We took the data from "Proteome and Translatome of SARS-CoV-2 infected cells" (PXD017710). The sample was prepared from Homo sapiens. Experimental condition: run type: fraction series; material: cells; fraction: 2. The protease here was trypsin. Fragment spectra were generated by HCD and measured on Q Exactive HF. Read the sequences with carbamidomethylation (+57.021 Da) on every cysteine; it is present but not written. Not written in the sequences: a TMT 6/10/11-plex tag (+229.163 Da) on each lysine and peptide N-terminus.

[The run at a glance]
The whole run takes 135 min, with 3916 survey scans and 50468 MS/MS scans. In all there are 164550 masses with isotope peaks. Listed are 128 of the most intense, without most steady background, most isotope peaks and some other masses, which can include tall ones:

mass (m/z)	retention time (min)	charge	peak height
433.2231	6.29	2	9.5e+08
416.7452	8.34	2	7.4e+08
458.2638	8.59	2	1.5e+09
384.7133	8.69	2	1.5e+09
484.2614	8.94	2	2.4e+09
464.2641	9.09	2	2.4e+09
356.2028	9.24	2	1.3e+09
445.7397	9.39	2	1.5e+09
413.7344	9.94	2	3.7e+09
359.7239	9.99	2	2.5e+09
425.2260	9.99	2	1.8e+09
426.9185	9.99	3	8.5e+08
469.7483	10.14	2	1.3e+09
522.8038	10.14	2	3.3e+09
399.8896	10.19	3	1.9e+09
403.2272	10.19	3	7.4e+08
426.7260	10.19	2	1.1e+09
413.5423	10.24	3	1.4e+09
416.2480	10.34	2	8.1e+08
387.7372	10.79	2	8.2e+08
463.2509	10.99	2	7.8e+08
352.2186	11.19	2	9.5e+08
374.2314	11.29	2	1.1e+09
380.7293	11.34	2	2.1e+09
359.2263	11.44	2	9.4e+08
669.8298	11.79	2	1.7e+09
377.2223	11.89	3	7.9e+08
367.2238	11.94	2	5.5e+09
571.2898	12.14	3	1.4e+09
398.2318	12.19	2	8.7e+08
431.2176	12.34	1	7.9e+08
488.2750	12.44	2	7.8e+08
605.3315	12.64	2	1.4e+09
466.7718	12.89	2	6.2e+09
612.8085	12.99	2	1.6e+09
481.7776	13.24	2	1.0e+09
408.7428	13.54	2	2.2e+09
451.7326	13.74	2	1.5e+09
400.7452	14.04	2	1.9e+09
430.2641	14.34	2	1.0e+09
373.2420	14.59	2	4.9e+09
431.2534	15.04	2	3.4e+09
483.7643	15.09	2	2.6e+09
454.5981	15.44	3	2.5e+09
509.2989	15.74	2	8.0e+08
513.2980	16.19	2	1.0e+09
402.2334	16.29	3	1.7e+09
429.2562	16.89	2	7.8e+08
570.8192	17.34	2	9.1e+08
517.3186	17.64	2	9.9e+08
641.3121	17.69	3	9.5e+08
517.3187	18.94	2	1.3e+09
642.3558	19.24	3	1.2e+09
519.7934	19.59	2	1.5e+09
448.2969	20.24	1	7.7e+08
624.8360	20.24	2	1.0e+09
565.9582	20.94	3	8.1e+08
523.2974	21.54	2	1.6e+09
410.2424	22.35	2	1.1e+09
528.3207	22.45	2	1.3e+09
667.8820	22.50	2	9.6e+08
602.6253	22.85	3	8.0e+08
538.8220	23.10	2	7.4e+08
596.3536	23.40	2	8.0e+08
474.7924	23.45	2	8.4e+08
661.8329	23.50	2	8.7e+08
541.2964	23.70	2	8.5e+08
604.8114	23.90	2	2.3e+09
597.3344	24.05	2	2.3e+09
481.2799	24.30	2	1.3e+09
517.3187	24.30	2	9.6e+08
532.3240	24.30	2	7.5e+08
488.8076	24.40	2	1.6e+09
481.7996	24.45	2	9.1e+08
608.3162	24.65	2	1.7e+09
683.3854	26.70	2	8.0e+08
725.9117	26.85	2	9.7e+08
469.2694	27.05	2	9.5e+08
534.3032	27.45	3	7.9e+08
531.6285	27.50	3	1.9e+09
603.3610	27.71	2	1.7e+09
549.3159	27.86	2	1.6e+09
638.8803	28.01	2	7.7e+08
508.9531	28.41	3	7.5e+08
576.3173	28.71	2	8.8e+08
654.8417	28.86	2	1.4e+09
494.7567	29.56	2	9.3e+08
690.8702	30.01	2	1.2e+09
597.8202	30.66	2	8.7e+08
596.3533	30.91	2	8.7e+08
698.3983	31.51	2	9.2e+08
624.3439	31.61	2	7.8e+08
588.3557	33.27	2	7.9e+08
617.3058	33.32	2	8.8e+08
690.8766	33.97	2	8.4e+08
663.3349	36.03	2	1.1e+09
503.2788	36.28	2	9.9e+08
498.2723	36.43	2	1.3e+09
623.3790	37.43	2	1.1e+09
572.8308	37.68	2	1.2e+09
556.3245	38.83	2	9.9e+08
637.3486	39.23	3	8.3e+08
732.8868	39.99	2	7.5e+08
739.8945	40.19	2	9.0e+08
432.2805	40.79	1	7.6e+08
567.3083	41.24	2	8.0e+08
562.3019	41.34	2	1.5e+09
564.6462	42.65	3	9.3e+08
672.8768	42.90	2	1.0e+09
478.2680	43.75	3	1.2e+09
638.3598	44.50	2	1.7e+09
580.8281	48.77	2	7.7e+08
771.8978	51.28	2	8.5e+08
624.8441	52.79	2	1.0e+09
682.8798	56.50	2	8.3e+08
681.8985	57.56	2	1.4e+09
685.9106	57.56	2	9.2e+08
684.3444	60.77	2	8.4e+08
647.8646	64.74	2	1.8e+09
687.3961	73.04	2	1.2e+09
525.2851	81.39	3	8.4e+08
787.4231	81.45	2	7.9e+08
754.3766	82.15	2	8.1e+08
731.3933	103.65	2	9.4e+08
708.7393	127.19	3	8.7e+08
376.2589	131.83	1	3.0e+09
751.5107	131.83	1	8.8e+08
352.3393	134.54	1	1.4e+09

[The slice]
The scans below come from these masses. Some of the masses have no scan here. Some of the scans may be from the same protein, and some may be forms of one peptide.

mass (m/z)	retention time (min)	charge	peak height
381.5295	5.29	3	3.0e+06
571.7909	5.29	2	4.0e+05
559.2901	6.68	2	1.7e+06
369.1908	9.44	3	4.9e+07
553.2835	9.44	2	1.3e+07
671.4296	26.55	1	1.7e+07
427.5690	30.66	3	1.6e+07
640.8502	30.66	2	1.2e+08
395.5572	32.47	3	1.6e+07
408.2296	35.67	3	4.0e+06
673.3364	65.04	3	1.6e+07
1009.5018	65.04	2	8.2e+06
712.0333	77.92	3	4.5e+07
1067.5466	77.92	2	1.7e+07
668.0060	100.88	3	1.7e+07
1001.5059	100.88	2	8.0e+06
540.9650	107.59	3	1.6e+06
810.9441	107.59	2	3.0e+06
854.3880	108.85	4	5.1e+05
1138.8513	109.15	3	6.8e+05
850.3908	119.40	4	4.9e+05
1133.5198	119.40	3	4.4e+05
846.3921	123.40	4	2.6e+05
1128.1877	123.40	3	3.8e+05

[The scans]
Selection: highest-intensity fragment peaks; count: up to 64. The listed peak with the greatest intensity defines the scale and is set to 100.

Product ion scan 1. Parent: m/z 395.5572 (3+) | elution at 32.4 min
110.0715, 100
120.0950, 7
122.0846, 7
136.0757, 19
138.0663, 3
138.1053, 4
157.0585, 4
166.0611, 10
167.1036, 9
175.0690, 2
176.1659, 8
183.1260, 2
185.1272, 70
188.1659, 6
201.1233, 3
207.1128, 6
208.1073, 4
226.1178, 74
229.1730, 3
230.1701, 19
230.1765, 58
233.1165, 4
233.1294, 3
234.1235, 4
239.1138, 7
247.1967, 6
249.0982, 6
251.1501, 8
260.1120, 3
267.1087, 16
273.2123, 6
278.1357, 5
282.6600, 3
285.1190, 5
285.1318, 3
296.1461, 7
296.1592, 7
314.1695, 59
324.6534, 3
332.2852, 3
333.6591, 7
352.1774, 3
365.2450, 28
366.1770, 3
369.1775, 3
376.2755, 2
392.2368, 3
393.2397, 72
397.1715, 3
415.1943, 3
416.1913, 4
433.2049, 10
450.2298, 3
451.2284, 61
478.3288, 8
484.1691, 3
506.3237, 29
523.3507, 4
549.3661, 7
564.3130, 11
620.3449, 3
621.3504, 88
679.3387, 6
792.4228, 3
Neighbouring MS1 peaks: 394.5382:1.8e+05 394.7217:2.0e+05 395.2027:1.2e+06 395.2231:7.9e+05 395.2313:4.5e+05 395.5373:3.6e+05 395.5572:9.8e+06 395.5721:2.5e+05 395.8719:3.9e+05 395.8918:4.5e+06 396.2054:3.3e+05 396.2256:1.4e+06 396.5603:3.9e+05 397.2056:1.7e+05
ID: unassigned

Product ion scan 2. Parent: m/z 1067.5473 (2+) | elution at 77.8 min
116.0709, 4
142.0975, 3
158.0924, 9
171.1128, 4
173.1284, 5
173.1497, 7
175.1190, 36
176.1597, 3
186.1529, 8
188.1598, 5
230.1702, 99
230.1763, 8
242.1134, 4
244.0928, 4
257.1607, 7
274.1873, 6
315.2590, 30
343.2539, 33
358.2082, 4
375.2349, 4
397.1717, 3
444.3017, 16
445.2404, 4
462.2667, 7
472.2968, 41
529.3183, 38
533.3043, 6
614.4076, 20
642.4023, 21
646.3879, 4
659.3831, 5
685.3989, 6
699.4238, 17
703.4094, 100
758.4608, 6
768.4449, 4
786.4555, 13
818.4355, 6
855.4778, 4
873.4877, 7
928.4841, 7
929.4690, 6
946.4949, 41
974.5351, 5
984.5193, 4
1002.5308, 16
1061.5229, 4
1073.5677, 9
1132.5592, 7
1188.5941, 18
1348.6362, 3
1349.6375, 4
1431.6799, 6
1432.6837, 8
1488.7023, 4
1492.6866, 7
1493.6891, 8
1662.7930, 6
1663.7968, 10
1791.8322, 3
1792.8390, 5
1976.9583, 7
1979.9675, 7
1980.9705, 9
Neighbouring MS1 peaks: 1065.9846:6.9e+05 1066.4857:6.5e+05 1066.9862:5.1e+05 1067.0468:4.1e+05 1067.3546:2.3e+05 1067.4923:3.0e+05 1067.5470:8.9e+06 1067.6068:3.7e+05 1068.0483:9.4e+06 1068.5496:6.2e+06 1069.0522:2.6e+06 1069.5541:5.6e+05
ID: LEGLGSSEADQDGLASTVR
Certainty: confident, 99%
Not ruled out: none close
Source protein: Cytoskeleton-associated protein 4 (CKAP4, Q07065)
Peak assignments:
m/z 703.4094: y7+
m/z 230.1702: intact tag
m/z 472.2968: b2+
m/z 946.4949: y9+
m/z 529.3183: b3+
m/z 175.1190: y1+
m/z 343.2539: b1+
m/z 315.2590: a1+
m/z 642.4023: b4+
m/z 614.4076: a4+
m/z 1188.5941: b10+
m/z 699.4238: b5+
m/z 444.3017: a2+
m/z 1002.5308: b8+
m/z 786.4555: b6+
m/z 1663.7968: y17+ M+1
m/z 1073.5677: b9+
m/z 158.0924: y1-NH3+
m/z 1493.6891: y15+ M+1
m/z 1432.6837: b12+ M+1
m/z 1492.6866: y15+
m/z 257.1607: y2-NH3+
m/z 1132.5592: y11+
m/z 928.4841: y9-H2O+
m/z 873.4877: b7+
m/z 462.2667: y4+
m/z 1431.6799: b12+
m/z 685.3989: y7-H2O+
m/z 1662.7930: y17+
m/z 758.4608: a6+
m/z 929.4690: y9-NH3+
m/z 274.1873: y2+
m/z 818.4355: y8+
m/z 533.3043: y5+
m/z 1792.8390: y18+ M+1
m/z 974.5351: a8+
m/z 855.4778: b7-H2O+
m/z 244.0928: DQ internal
m/z 375.2349: y3+
m/z 445.2404: y4-NH3+
m/z 646.3879: y6+
m/z 1061.5229: y10+
m/z 768.4449: b6-H2O+
m/z 984.5193: b8-H2O+
m/z 1349.6375: y13+ M+1
m/z 358.2082: y3-NH3+
m/z 171.1128: GL internal
m/z 1488.7023: b13+
m/z 1791.8322: y18+
m/z 1348.6362: y13+

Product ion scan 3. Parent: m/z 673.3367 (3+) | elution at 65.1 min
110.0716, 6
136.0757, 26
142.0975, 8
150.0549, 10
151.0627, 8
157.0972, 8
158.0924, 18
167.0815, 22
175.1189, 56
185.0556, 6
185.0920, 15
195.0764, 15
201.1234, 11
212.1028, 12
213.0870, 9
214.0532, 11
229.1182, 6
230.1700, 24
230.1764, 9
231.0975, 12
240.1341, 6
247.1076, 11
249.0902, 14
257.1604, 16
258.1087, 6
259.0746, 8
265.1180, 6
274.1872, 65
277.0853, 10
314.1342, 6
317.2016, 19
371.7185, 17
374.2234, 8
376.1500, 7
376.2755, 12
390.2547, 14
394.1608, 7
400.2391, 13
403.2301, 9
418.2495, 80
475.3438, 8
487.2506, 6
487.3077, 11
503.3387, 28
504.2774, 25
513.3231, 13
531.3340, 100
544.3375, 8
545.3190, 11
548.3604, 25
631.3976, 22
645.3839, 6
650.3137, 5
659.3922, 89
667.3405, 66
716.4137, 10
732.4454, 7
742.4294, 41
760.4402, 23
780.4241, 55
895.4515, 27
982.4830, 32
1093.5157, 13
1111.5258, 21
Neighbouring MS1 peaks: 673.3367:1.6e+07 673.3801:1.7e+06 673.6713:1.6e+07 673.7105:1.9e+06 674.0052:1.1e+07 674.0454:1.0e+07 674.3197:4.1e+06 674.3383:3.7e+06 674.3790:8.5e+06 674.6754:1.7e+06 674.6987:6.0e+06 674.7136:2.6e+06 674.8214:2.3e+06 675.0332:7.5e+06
ID: STLQTM[Oxidation]ESDIYTEVR
Certainty: confident, 99%
Not ruled out: none close
Source protein: Cytoskeleton-associated protein 4 (CKAP4, Q07065)
Peak assignments:
m/z 531.3340: b3+
m/z 659.3922: b4+
m/z 418.2495: b2+
m/z 667.3405: y5+
m/z 274.1872: y2+
m/z 175.1189: y1+
m/z 780.4241: y6+
m/z 742.4294: b5-H2O+
m/z 982.4830: y8+
m/z 503.3387: a3+
m/z 895.4515: y7+
m/z 136.0757: immonium Y
m/z 504.2774: y4+
m/z 230.1700: intact tag
m/z 760.4402: b5+
m/z 631.3976: a4+
m/z 1111.5258: y9+
m/z 317.2016: b1+
m/z 158.0924: y1-NH3+
m/z 257.1604: y2-NH3+
m/z 249.0902: TM[Oxidation] internal
m/z 390.2547: a2+
m/z 513.3231: b3-H2O+
m/z 400.2391: b2-H2O+
m/z 1093.5157: y9-H2O+
m/z 231.0975: TE internal
m/z 201.1234: DI-CO internal
m/z 247.1076: YT-H2O internal
m/z 277.0853: M[Oxidation]E internal
m/z 213.0870: TE-H2O internal
m/z 403.2301: y3+
m/z 259.0746: M[Oxidation]E-H2O internal
m/z 732.4454: a5+
m/z 376.1500: YTE-H2O internal
m/z 394.1608: YTE internal
m/z 265.1180: YT internal
m/z 487.2506: y4-NH3+
m/z 229.1182: DI internal
m/z 650.3137: y5-NH3+

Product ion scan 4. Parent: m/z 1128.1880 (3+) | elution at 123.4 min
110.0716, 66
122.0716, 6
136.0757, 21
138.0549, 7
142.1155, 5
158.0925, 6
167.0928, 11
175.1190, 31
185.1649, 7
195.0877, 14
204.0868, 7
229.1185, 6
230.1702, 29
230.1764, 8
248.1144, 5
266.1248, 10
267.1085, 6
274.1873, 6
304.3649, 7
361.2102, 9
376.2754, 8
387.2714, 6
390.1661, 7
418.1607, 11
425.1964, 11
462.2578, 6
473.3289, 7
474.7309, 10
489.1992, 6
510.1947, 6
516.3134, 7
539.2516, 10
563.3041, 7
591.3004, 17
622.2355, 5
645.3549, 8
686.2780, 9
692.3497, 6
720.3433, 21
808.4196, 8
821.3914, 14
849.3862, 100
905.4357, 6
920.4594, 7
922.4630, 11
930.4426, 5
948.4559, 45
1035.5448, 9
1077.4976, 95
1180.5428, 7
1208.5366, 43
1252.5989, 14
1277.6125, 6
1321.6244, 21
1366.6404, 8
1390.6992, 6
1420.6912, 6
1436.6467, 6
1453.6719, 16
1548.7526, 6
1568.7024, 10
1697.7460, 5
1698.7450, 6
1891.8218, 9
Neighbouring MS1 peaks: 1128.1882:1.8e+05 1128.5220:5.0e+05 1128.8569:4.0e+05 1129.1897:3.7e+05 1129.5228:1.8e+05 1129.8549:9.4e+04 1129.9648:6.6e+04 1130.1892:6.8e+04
ID: MTEEEVEMLVAGHEDSNGCINYEELVR
Certainty: confident, 99%
Not ruled out: none close
Source protein: a variant or close relative of Myosin light polypeptide 6 (MYL6, P60660)
Peak assignments:
m/z 849.3862: b5+
m/z 1077.4976: b7+
m/z 110.0716: immonium H
m/z 948.4559: b6+
m/z 1208.5366: b8+
m/z 175.1190: y1+
m/z 230.1702: intact tag
m/z 720.3433: b4+
m/z 136.0757: immonium Y
m/z 1321.6244: b9+
m/z 591.3004: b3+
m/z 1453.6719: y12+
m/z 195.0877: GH internal
m/z 821.3914: a5+
m/z 1252.5989: y10+
m/z 922.4630: y7+
m/z 167.0928: GH-CO internal
m/z 1568.7024: y13+
m/z 266.1248: AGH internal
m/z 361.2102: b1+
m/z 1035.5448: y8+
m/z 1891.8218: y16+
m/z 1366.6404: y11+
m/z 808.4196: y6+
m/z 645.3549: y5+
m/z 920.4594: a6+
m/z 516.3134: y4+
m/z 563.3041: a3+
m/z 1180.5428: a8+
m/z 692.3497: a4+
m/z 274.1873: y2+
m/z 1698.7450: y14+ M+1
m/z 1436.6467: y12-NH3+
m/z 905.4357: y7-NH3+
m/z 1548.7526: b12+
m/z 489.1992: EVEM internal
m/z 229.1185: EV internal
m/z 1420.6912: b10+
m/z 462.2578: b2+
m/z 267.1085: HE internal
m/z 387.2714: y3+
m/z 158.0925: y1-NH3+
m/z 930.4426: b6-H2O+
m/z 1697.7460: y14+

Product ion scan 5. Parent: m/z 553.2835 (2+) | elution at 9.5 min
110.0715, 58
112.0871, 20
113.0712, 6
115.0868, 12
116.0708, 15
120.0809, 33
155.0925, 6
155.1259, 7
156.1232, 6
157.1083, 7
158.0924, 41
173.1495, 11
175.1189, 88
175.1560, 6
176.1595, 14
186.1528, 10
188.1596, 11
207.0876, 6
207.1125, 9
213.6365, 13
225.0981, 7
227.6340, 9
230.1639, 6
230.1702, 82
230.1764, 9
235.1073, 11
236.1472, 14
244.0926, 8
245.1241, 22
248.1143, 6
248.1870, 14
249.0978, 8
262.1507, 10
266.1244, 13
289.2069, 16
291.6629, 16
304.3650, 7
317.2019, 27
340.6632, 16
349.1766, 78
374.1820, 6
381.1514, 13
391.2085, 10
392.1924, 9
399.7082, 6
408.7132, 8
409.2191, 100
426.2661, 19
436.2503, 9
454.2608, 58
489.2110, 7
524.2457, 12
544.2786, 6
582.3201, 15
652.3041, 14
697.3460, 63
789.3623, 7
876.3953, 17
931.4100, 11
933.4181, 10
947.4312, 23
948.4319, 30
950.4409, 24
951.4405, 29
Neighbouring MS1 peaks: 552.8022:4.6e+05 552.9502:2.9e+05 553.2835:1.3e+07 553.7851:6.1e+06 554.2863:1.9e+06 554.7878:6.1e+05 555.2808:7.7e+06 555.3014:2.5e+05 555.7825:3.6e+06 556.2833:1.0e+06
ID: SHQDFSR
Certainty: confident, 99%
Not ruled out: none close
Source protein: Cytoskeleton-associated protein 4 (CKAP4, Q07065)
Peak assignments:
m/z 409.2191: y3+
m/z 175.1189: y1+
m/z 230.1702: intact tag
m/z 349.1766: b4++
m/z 697.3460: b4+
m/z 110.0715: immonium H
m/z 454.2608: b2+
m/z 158.0924: y1-NH3+
m/z 120.0809: immonium F
m/z 317.2019: b1+
m/z 245.1241: y2-NH3+
m/z 112.0871: immonium R-NH3
m/z 426.2661: a2+
m/z 340.6632: b4-NH3++
m/z 289.2069: a1+
m/z 582.3201: b3+
m/z 652.3041: y5+
m/z 381.1514: HQD internal
m/z 266.1244: HQ internal
m/z 524.2457: y4+
m/z 235.1073: FS internal
m/z 262.1507: y2+
m/z 391.2085: y3-H2O+
m/z 207.1125: FS-CO internal
m/z 436.2503: b2-H2O+
m/z 392.1924: y3-NH3+
m/z 244.0926: QD internal
m/z 789.3623: y6+
m/z 157.1083: y1-H2O+
m/z 544.2786: prec-H2O++

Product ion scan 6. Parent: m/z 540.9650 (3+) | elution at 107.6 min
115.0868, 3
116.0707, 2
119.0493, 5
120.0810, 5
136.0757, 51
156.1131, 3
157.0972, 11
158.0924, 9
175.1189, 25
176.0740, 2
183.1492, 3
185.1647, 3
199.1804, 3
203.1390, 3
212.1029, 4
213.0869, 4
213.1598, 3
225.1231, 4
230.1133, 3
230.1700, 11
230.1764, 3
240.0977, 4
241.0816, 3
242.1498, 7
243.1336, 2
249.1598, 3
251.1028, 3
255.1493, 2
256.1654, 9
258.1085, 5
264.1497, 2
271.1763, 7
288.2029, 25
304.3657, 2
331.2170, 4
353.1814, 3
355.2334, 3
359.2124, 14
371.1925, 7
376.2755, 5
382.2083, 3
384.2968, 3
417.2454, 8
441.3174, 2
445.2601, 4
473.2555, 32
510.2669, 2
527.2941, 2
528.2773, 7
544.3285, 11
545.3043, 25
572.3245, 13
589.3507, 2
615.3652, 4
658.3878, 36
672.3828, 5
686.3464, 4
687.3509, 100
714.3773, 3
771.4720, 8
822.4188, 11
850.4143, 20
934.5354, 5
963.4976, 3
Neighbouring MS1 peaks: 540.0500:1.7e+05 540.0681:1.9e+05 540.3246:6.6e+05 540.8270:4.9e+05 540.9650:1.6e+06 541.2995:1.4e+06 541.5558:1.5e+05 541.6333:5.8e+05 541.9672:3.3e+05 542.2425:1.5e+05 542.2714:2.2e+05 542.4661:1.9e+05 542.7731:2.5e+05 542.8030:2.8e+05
ID: ENVDYIIQELR
Certainty: confident, 99%
Not ruled out: none close
Source protein: Vacuolar protein sorting-associated protein 45 (VPS45, Q9NRW7)
Peak assignments:
m/z 687.3509: b4+
m/z 136.0757: immonium Y
m/z 658.3878: y5+
m/z 473.2555: b2+
m/z 288.2029: y2+
m/z 175.1189: y1+
m/z 545.3043: y4+
m/z 850.4143: b5+
m/z 359.2124: b1+
m/z 572.3245: b3+
m/z 822.4188: a5+
m/z 230.1700: intact tag
m/z 544.3285: a3+
m/z 158.0924: y1-NH3+
m/z 771.4720: y6+
m/z 417.2454: y3+
m/z 271.1763: y2-NH3+
m/z 242.1498: IQ internal
m/z 371.1925: IQE internal
m/z 528.2773: y4-NH3+
m/z 258.1085: QE internal
m/z 934.5354: y7+
m/z 445.2601: a2+
m/z 331.2170: a1+
m/z 225.1231: EL-H2O internal
m/z 240.0977: QE-H2O internal
m/z 355.2334: IIQ internal
m/z 963.4976: b6+
m/z 353.1814: IQE-H2O internal
m/z 230.1133: QE-CO internal
m/z 527.2941: y4-H2O+
m/z 264.1497: y4-H2O++
m/z 243.1336: EL internal

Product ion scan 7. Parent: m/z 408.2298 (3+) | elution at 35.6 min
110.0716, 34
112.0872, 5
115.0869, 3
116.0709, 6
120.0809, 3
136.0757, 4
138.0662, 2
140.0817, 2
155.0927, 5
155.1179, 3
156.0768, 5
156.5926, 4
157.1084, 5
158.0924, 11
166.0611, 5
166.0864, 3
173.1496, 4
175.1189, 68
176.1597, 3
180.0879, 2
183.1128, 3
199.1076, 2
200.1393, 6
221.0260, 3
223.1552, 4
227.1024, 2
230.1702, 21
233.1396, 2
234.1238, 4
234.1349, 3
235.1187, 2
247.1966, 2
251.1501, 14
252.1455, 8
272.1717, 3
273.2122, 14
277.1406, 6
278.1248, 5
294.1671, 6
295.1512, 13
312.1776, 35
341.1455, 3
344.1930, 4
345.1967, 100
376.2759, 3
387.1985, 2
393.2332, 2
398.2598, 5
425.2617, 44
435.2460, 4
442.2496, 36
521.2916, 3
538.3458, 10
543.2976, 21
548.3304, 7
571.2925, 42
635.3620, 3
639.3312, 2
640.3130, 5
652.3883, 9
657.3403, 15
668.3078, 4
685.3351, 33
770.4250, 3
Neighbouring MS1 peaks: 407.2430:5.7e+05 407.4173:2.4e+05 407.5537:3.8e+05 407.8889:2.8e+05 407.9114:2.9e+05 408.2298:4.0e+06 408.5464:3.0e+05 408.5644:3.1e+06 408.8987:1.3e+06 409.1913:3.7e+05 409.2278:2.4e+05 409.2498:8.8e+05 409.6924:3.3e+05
ID: DPENILHR
Certainty: confident, 99%
Not ruled out: none close
Source protein: Conserved oligomeric Golgi complex subunit 6 (COG6, Q9Y2V7)
Peak assignments:
m/z 345.1967: b1+
m/z 175.1189: y1+
m/z 425.2617: y3+
m/z 571.2925: b3+
m/z 442.2496: b2+
m/z 312.1776: y2+
m/z 110.0716: immonium H
m/z 685.3351: b4+
m/z 543.2976: a3+
m/z 230.1702: intact tag
m/z 657.3403: a4+
m/z 251.1501: LH internal
m/z 295.1512: y2-NH3+
m/z 158.0924: y1-NH3+
m/z 538.3458: y4+
m/z 652.3883: y5+
m/z 294.1671: y2-H2O+
m/z 112.0872: immonium R-NH3
m/z 157.1084: y1-H2O+
m/z 156.5926: y2++
m/z 668.3078: b4-NH3+
m/z 223.1552: LH-CO internal
m/z 635.3620: y5-NH3+
m/z 341.1455: PEN internal
m/z 227.1024: PE internal
m/z 199.1076: PE-CO internal

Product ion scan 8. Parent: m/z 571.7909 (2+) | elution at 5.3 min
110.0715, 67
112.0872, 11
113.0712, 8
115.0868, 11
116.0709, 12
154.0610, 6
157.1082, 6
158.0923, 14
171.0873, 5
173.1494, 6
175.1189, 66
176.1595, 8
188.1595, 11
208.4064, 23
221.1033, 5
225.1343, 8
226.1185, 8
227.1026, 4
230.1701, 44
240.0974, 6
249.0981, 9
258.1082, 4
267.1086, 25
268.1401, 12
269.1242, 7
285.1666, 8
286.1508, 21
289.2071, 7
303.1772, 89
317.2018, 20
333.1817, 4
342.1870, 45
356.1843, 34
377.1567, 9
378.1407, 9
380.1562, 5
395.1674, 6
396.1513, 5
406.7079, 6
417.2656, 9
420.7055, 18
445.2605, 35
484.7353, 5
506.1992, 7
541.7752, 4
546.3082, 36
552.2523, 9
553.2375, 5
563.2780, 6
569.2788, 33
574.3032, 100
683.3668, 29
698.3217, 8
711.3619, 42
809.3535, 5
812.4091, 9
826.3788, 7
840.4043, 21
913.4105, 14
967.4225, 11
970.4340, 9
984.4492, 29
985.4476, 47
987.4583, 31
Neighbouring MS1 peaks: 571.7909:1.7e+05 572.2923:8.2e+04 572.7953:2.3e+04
ID: SQEHEQR
Certainty: confident, 99%
Not ruled out: none close
Source protein: Cytoskeleton-associated protein 4 (CKAP4, Q07065)
Peak assignments:
m/z 574.3032: b3+
m/z 303.1772: y2+
m/z 110.0715: immonium H
m/z 175.1189: y1+
m/z 230.1701: intact tag
m/z 711.3619: b4+
m/z 546.3082: a3+
m/z 445.2605: b2+
m/z 356.1843: b4++
m/z 569.2788: y4+
m/z 683.3668: a4+
m/z 267.1086: EH internal
m/z 840.4043: b5+
m/z 286.1508: y2-NH3+
m/z 317.2018: b1+
m/z 420.7055: b5++
m/z 158.0923: y1-NH3+
m/z 112.0872: immonium R-NH3
m/z 812.4091: a5+
m/z 417.2656: a2+
m/z 378.1407: EHE-H2O internal
m/z 552.2523: y4-NH3+
m/z 249.0981: EH-H2O internal
m/z 377.1567: QEH-H2O internal
m/z 285.1666: y2-H2O+
m/z 698.3217: y5+
m/z 289.2071: a1+
m/z 826.3788: y6+
m/z 240.0974: QE-H2O internal
m/z 157.1082: y1-H2O+
m/z 395.1674: QEH internal
m/z 563.2780: prec-NH3++
m/z 809.3535: y6-NH3+
m/z 484.7353: b6++
m/z 396.1513: EHE internal
m/z 258.1082: QE internal

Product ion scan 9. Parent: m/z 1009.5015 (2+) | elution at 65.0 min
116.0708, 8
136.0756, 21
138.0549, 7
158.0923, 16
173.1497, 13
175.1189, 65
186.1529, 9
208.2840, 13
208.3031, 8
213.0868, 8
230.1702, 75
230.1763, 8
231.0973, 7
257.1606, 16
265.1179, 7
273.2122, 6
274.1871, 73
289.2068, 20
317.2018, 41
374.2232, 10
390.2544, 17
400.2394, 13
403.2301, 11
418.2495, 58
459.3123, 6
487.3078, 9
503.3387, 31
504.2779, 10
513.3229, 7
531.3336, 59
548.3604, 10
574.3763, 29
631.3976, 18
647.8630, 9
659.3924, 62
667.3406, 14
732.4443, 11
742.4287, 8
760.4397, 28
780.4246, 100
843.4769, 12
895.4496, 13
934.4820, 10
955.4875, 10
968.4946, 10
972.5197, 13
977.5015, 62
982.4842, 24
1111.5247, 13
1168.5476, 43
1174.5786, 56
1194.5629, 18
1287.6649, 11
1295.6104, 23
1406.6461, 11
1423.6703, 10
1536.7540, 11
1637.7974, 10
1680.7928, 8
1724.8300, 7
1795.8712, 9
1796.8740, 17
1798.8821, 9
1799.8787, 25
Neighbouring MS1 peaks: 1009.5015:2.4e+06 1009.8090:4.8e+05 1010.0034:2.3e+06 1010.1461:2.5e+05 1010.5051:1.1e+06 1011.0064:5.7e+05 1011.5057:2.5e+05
Same neutral mass as scan 3, in a different charge state and at about the same time. Shared peaks include scan 3's y2+, y3+, y4+, y5+, y6+, y7+, y8+ and y9+.
ID: STLQTM[Oxidation]ESDIYTEVR
Certainty: confident, 99%
Not ruled out: none close
Source protein: Cytoskeleton-associated protein 4 (CKAP4, Q07065)
Peak assignments:
m/z 780.4246: y6+
m/z 230.1702: intact tag
m/z 274.1871: y2+
m/z 175.1189: y1+
m/z 977.5015: prec-CH4SO++
m/z 659.3924: b4+
m/z 531.3336: b3+
m/z 418.2495: b2+
m/z 1174.5786: b9-CH4SO+
m/z 317.2018: b1+
m/z 503.3387: a3+
m/z 760.4397: b5+
m/z 982.4842: y8+
m/z 1295.6104: y11-CH4SO+
m/z 136.0756: immonium Y
m/z 289.2068: a1+
m/z 631.3976: a4+
m/z 1194.5629: y10-CH4SO+
m/z 390.2544: a2+
m/z 158.0923: y1-NH3+
m/z 257.1606: y2-NH3+
m/z 667.3406: y5+
m/z 400.2394: b2-H2O+
m/z 972.5197: b7-CH4SO+
m/z 1111.5247: y9+
m/z 895.4496: y7+
m/z 843.4769: b6-CH4SO+
m/z 732.4443: a5+
m/z 1287.6649: b10-CH4SO+
m/z 403.2301: y3+
m/z 1536.7540: y13-CH4SO+
m/z 504.2779: y4+
m/z 1423.6703: y12-CH4SO+
m/z 1637.7974: y14-CH4SO+
m/z 742.4287: b5-H2O+
m/z 213.0868: TE-H2O internal
m/z 231.0973: TE internal
m/z 513.3229: b3-H2O+
m/z 265.1179: YT internal

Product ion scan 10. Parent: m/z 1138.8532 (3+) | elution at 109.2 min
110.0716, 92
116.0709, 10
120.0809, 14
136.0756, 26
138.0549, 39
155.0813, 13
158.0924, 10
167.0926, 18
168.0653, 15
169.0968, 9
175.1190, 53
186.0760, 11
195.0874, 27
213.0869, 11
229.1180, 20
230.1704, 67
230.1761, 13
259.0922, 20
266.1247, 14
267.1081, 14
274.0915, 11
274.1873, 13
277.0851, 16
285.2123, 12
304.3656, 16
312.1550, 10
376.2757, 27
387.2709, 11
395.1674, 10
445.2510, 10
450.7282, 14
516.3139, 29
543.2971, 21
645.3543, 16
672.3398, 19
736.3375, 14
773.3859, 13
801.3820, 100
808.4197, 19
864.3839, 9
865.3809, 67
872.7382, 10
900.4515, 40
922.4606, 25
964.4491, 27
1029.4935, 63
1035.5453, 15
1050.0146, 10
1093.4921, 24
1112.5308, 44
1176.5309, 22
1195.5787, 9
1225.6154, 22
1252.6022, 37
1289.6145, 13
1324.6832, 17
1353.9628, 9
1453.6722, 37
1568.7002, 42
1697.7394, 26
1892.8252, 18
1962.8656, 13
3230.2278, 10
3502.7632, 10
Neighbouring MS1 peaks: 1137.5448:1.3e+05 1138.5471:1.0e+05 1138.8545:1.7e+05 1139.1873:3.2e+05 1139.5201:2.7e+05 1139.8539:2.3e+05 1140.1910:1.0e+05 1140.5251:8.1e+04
Relative to scan 4, this peptide measures about 32.00 Da heavier. Shared peaks include that scan's y5+, y6+, y7+, y8+, y10+, y12+, y13+ and y14+.
ID: M[Oxidation]TEEEVEM[Oxidation]LVAGHEDSNGCINYEELVR
Certainty: confident, 99%
Not ruled out: none close
Source protein: a variant or close relative of Myosin light polypeptide 6 (MYL6, P60660)
Peak assignments:
m/z 801.3820: b5-CH4SO+
m/z 110.0716: immonium H
m/z 230.1704: intact tag
m/z 865.3809: b5+
m/z 1029.4935: b7-CH4SO+
m/z 175.1190: y1+
m/z 1568.7002: y13+
m/z 900.4515: b6-CH4SO+
m/z 1453.6722: y12+
m/z 1252.6022: y10+
m/z 516.3139: y4+
m/z 195.0874: GH internal
m/z 964.4491: b6+
m/z 136.0756: immonium Y
m/z 1697.7394: y14+
m/z 922.4606: y7+
m/z 1093.4921: b7+
m/z 1176.5309: b8-CH4SO+
m/z 543.2971: b3-CH4SO+
m/z 229.1180: EV internal
m/z 259.0922: EE internal
m/z 672.3398: b4-CH4SO+
m/z 808.4197: y6+
m/z 167.0926: GH-CO internal
m/z 645.3543: y5+
m/z 277.0851: EM[Oxidation] internal
m/z 1035.5453: y8+
m/z 266.1247: AGH internal
m/z 736.3375: b4+
m/z 267.1081: HE internal
m/z 1962.8656: y17+
m/z 274.1873: y2+
m/z 1289.6145: b9-CH4SO+
m/z 387.2709: y3+
m/z 395.1674: AGHE internal
m/z 158.0924: y1-NH3+
m/z 1195.5787: y9+

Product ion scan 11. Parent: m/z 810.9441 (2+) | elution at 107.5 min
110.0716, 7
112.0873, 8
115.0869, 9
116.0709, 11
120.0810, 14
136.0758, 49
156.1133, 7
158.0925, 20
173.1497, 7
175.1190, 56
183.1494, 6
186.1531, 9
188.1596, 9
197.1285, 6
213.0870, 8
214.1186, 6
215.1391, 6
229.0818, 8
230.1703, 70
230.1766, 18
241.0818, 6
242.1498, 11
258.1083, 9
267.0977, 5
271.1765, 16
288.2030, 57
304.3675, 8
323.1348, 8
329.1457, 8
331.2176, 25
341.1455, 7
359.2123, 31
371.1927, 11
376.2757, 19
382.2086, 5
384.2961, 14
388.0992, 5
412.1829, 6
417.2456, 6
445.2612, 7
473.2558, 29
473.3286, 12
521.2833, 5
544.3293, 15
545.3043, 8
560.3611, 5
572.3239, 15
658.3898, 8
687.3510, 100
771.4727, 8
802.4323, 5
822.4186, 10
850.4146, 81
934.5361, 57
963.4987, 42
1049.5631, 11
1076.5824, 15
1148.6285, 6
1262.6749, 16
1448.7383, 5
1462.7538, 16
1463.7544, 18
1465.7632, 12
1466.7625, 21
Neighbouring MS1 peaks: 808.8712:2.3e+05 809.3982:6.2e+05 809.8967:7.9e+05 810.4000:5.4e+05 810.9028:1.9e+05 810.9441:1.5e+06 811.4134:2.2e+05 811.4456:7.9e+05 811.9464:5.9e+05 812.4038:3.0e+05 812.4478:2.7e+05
Same neutral mass as scan 6, in a different charge state and at about the same time. The peaks in common include that scan's b6+, y1+, y2+, y3+, y4+, y5+, y6+ and y7+.
ID: ENVDYIIQELR
Certainty: confident, 99%
Not ruled out: none close
Source protein: Vacuolar protein sorting-associated protein 45 (VPS45, Q9NRW7)
Peak assignments:
m/z 687.3510: b4+
m/z 850.4146: b5+
m/z 230.1703: intact tag
m/z 934.5361: y7+
m/z 288.2030: y2+
m/z 175.1190: y1+
m/z 136.0758: immonium Y
m/z 963.4987: b6+
m/z 359.2123: b1+
m/z 473.2558: b2+
m/z 331.2176: a1+
m/z 158.0925: y1-NH3+
m/z 1262.6749: y10+
m/z 271.1765: y2-NH3+
m/z 1076.5824: b7+
m/z 544.3293: a3+
m/z 572.3239: b3+
m/z 1049.5631: y8+
m/z 371.1927: IQE internal
m/z 242.1498: IQ internal
m/z 822.4186: a5+
m/z 258.1083: QE internal
m/z 545.3043: y4+
m/z 112.0873: immonium R-NH3
m/z 658.3898: y5+
m/z 329.1457: NVD internal
m/z 771.4727: y6+
m/z 445.2612: a2+
m/z 417.2456: y3+
m/z 214.1186: NV internal
m/z 1148.6285: y9+
m/z 802.4323: prec-NH3++

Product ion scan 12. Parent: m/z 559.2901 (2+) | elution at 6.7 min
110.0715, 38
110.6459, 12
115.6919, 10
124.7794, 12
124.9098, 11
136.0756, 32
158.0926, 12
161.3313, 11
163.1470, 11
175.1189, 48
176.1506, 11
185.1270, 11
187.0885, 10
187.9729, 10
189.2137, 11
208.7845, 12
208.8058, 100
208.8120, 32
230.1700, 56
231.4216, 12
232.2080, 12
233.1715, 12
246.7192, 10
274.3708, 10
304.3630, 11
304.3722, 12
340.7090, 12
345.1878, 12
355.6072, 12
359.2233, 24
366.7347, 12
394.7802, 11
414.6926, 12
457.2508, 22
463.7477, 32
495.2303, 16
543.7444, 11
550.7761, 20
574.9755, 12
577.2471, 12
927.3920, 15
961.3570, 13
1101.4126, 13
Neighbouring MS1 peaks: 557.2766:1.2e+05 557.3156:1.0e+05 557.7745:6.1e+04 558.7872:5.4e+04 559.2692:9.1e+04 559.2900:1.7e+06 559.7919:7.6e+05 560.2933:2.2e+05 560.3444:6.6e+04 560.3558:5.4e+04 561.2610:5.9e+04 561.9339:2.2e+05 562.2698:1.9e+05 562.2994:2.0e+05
ID: none found

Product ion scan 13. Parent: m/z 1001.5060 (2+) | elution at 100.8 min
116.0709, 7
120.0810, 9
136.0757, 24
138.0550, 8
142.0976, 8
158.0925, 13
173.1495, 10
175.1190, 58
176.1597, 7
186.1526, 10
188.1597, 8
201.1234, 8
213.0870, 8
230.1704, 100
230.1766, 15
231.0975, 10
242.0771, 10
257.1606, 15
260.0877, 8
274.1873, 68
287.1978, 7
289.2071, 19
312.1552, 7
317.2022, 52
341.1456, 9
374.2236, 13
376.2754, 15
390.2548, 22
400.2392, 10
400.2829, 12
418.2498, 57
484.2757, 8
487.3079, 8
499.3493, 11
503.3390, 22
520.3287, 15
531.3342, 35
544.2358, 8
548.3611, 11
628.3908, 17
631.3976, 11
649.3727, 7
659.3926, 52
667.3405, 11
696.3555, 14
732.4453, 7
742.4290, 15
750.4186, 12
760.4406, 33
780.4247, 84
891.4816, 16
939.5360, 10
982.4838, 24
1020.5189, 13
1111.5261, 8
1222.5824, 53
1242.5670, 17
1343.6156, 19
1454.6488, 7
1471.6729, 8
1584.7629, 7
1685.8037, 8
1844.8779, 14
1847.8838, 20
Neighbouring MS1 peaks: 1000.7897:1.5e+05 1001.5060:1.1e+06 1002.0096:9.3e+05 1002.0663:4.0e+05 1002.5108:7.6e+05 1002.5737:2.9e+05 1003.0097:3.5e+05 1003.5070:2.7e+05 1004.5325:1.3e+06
Compared with scan 3, this peptide measures about 15.99 Da lighter. Recurring here: scan 3's b4+, b5+, y1+, y2+, y5+, y6+, y8+ and y9+.
ID: STLQTMESDIYTEVR
Certainty: confident, 99%
Not ruled out: none close
Source protein: Cytoskeleton-associated protein 4 (CKAP4, Q07065)
Peak assignments:
m/z 230.1704: intact tag
m/z 780.4247: y6+
m/z 274.1873: y2+
m/z 175.1190: y1+
m/z 418.2498: b2+
m/z 1222.5824: b9+
m/z 659.3926: b4+
m/z 317.2022: b1+
m/z 531.3342: b3+
m/z 760.4406: b5+
m/z 982.4838: y8+
m/z 136.0757: immonium Y
m/z 390.2548: a2+
m/z 503.3390: a3+
m/z 1343.6156: y11+
m/z 289.2071: a1+
m/z 1242.5670: y10+
m/z 891.4816: b6+
m/z 257.1606: y2-NH3+
m/z 742.4290: b5-H2O+
m/z 158.0925: y1-NH3+
m/z 1020.5189: b7+
m/z 667.3405: y5+
m/z 631.3976: a4+
m/z 400.2392: b2-H2O+
m/z 231.0975: TE internal
m/z 1471.6729: y12+
m/z 1111.5261: y9+
m/z 213.0870: TE-H2O internal
m/z 1685.8037: y14+
m/z 1454.6488: y12-NH3+
m/z 1584.7629: y13+
m/z 732.4453: a5+

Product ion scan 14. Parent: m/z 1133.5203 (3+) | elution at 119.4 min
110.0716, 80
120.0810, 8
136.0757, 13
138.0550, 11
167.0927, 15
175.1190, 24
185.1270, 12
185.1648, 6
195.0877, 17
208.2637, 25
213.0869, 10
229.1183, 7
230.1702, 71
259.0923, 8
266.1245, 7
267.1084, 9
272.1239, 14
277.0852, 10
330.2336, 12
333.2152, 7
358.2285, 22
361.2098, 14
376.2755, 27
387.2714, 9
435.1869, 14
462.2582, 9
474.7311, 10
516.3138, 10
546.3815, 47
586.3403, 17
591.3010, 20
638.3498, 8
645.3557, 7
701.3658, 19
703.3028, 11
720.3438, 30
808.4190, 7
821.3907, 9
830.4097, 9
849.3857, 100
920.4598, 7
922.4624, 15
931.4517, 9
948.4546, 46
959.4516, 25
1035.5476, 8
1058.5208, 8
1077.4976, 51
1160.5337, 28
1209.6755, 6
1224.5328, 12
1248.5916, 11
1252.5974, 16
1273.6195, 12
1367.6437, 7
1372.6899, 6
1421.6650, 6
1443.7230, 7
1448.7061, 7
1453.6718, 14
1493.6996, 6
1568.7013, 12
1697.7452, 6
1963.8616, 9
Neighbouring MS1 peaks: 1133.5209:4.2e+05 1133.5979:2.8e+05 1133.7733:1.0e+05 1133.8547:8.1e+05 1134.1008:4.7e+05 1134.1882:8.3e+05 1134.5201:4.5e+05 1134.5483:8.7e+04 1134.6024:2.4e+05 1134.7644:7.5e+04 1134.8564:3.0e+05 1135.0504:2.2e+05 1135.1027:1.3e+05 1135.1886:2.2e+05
Compared with scan 10, the neutral mass is about 16.00 Da lighter. Recurring here: that scan's y5+, y6+, y7+, y8+, y10+, y12+, y13+ and y14+. Shifted by that mass: that scan's b4+ to 720.3438, b5+ to 849.3857, b6+ to 948.4546, b7+ to 1077.4976.
ID: MTEEEVEM[Oxidation]LVAGHEDSNGCINYEELVR
Certainty: confident, 99%
Not ruled out: none close
Source protein: a variant or close relative of Myosin light polypeptide 6 (MYL6, P60660)
Peak assignments:
m/z 849.3857: b5+
m/z 110.0716: immonium H
m/z 230.1702: intact tag
m/z 1077.4976: b7+
m/z 948.4546: b6+
m/z 720.3438: b4+
m/z 1160.5337: b8-CH4SO+
m/z 175.1190: y1+
m/z 591.3010: b3+
m/z 195.0877: GH internal
m/z 1252.5974: y10+
m/z 922.4624: y7+
m/z 167.0927: GH-CO internal
m/z 1453.6718: y12+
m/z 361.2098: b1+
m/z 136.0757: immonium Y
m/z 1568.7013: y13+
m/z 1224.5328: b8+
m/z 1273.6195: b9-CH4SO+
m/z 516.3138: y4+
m/z 277.0852: EM[Oxidation] internal
m/z 462.2582: b2+
m/z 387.2714: y3+
m/z 267.1084: HE internal
m/z 821.3907: a5+
m/z 259.0923: EE internal
m/z 1035.5476: y8+
m/z 229.1183: EV internal
m/z 333.2152: a1+
m/z 920.4598: a6+
m/z 266.1245: AGH internal
m/z 1443.7230: b11-CH4SO+
m/z 808.4190: y6+
m/z 645.3557: y5+
m/z 1697.7452: y14+
m/z 1372.6899: b10-CH4SO+
Apparently also in the isolation window: QLDDEEVSEFALDGLK (2+, m/z 1133.60): y1+ 376.2755, y3+ 546.3815, b3+ 586.3403, b4+ 701.3658, b5+ 830.4097, b6+ 959.4516, b7+ 1058.5208, b10+ 1421.6650

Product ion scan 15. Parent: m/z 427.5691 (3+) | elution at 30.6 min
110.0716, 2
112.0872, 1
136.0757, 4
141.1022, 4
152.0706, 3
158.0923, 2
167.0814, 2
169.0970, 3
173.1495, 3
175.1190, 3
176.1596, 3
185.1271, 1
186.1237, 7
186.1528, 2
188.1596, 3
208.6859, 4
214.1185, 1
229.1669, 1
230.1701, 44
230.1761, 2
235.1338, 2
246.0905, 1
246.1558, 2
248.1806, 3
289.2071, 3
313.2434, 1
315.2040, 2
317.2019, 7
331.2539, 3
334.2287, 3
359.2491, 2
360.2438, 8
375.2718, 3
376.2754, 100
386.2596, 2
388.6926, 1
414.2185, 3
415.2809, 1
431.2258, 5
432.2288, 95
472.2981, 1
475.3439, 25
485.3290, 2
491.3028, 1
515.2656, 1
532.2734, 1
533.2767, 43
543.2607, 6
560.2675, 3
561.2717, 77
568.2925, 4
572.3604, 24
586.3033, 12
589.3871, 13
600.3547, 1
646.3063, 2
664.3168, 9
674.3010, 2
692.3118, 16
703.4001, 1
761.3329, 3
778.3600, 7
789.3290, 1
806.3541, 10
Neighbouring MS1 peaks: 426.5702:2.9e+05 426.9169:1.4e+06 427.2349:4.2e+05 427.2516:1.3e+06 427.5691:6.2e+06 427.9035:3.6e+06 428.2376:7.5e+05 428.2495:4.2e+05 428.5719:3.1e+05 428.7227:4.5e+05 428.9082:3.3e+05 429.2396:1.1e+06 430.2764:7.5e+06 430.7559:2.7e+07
ID: SDEMNVK
Certainty: confident, 99%
Not ruled out: none close
Source protein: Myosin light polypeptide 6 (MYL6, P60660)
Peak assignments:
m/z 376.2754: y1+
m/z 432.2288: b2+
m/z 561.2717: b3+
m/z 230.1701: intact tag
m/z 533.2767: a3+
m/z 475.3439: y2+
m/z 572.3604: y3-NH3+
m/z 692.3118: b4+
m/z 589.3871: y3+
m/z 806.3541: b5+
m/z 664.3168: a4+
m/z 778.3600: a5+
m/z 186.1237: NV-CO internal
m/z 317.2019: b1+
m/z 543.2607: b3-H2O+
m/z 289.2071: a1+
m/z 414.2185: b2-H2O+
m/z 359.2491: y1-NH3+
m/z 674.3010: b4-H2O+
m/z 703.4001: y4-NH3+
m/z 214.1185: NV internal
m/z 246.0905: MN internal
m/z 789.3290: b5-NH3+

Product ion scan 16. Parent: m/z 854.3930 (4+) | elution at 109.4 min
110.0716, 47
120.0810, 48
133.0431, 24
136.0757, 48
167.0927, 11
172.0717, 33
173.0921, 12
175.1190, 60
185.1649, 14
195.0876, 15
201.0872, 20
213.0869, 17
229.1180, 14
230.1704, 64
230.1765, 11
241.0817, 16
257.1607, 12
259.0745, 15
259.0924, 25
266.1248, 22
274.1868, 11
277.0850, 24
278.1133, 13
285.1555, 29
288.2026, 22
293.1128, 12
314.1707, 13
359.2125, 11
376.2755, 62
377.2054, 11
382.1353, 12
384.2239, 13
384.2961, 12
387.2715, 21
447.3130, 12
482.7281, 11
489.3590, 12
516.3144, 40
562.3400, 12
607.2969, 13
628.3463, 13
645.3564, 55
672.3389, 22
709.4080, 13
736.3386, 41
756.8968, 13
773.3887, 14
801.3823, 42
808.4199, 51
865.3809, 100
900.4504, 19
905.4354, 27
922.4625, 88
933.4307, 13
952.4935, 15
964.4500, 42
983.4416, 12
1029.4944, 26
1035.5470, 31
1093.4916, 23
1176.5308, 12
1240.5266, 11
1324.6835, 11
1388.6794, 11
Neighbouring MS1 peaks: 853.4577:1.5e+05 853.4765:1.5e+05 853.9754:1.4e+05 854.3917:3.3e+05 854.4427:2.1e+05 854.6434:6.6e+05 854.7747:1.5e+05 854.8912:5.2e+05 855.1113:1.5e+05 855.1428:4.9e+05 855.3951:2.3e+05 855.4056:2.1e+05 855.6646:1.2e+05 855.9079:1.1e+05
Same neutral mass as scan 10, at another charge and at about the same time. The peaks in common include scan 10's y1+, y2+, y3+, y4+, y5+, y6+, y7+ and y8+.
ID: M[Oxidation]TEEEVEM[Oxidation]LVAGHEDSNGCINYEELVR
Certainty: confident, 99%
Not ruled out: none close
Source protein: a variant or close relative of Myosin light polypeptide 6 (MYL6, P60660)
Peak assignments:
m/z 865.3809: b5+
m/z 922.4625: y7+
m/z 230.1704: intact tag
m/z 175.1190: y1+
m/z 645.3564: y5+
m/z 808.4199: y6+
m/z 136.0757: immonium Y
m/z 110.0716: immonium H
m/z 964.4500: b6+
m/z 801.3823: b5-CH4SO+
m/z 736.3386: b4+
m/z 516.3144: y4+
m/z 172.0717: NG internal
m/z 1035.5470: y8+
m/z 905.4354: y7-NH3+
m/z 1029.4944: b7-CH4SO+
m/z 259.0924: EE internal
m/z 277.0850: EM[Oxidation] internal
m/z 133.0431: immonium C(cam)
m/z 1093.4916: b7+
m/z 672.3389: b4-CH4SO+
m/z 266.1248: AGH internal
m/z 387.2715: y3+
m/z 900.4504: b6-CH4SO+
m/z 241.0817: EE-H2O internal
m/z 259.0745: EM[Oxidation]-H2O internal
m/z 195.0876: GH internal
m/z 229.1180: EV internal
m/z 607.2969: b3+
m/z 278.1133: NY internal
m/z 1176.5308: b8-CH4SO+
m/z 382.1353: HED internal
m/z 257.1607: y2-NH3+
m/z 293.1128: YE internal
m/z 377.2054: b1+
m/z 1240.5266: b8+
m/z 167.0927: GH-CO internal
m/z 1388.6794: b10-CH4SO+
m/z 274.1868: y2+

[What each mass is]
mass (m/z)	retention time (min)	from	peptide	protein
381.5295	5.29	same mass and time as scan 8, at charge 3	SQEHEQR	CKAP4
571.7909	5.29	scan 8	SQEHEQR	CKAP4
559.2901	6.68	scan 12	unassigned	-
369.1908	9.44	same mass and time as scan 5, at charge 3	SHQDFSR	CKAP4
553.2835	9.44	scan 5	SHQDFSR	CKAP4
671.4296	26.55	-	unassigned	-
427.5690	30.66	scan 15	SDEMNVK	MYL6
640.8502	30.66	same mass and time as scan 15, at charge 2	SDEMNVK	MYL6
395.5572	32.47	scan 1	unassigned	-
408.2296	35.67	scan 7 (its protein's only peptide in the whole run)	DPENILHR	COG6 (rests on one peptide)
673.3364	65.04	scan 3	STLQTM[Oxidation]ESDIYTEVR	CKAP4
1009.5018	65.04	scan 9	STLQTM[Oxidation]ESDIYTEVR	CKAP4
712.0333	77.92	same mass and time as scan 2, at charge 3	LEGLGSSEADQDGLASTVR	CKAP4
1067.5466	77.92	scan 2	LEGLGSSEADQDGLASTVR	CKAP4
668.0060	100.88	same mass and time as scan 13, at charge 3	STLQTMESDIYTEVR	CKAP4
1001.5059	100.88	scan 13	STLQTMESDIYTEVR	CKAP4
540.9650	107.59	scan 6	ENVDYIIQELR	VPS45
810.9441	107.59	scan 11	ENVDYIIQELR	VPS45
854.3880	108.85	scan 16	M[Oxidation]TEEEVEM[Oxidation]LVAGHEDSNGCINYEELVR	a variant or close relative of MYL6
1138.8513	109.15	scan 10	M[Oxidation]TEEEVEM[Oxidation]LVAGHEDSNGCINYEELVR	a variant or close relative of MYL6
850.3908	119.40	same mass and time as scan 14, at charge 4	MTEEEVEM[Oxidation]LVAGHEDSNGCINYEELVR	a variant or close relative of MYL6
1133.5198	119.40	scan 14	MTEEEVEM[Oxidation]LVAGHEDSNGCINYEELVR	a variant or close relative of MYL6
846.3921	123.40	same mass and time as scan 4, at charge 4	MTEEEVEMLVAGHEDSNGCINYEELVR	a variant or close relative of MYL6
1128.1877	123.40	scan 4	MTEEEVEMLVAGHEDSNGCINYEELVR	a variant or close relative of MYL6

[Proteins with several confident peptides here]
- Scans 2, 3, 5, 8, 9 and 13: 4 peptides of Cytoskeleton-associated protein 4 (CKAP4, Q07065). These scans cover residues 140-146, 312-326, 441-447 and 455-473 of its 602 residues.
- Scans 4, 10, 14, 15 and 16: 2 peptides of Myosin light polypeptide 6 (MYL6, P60660) or of its close relatives.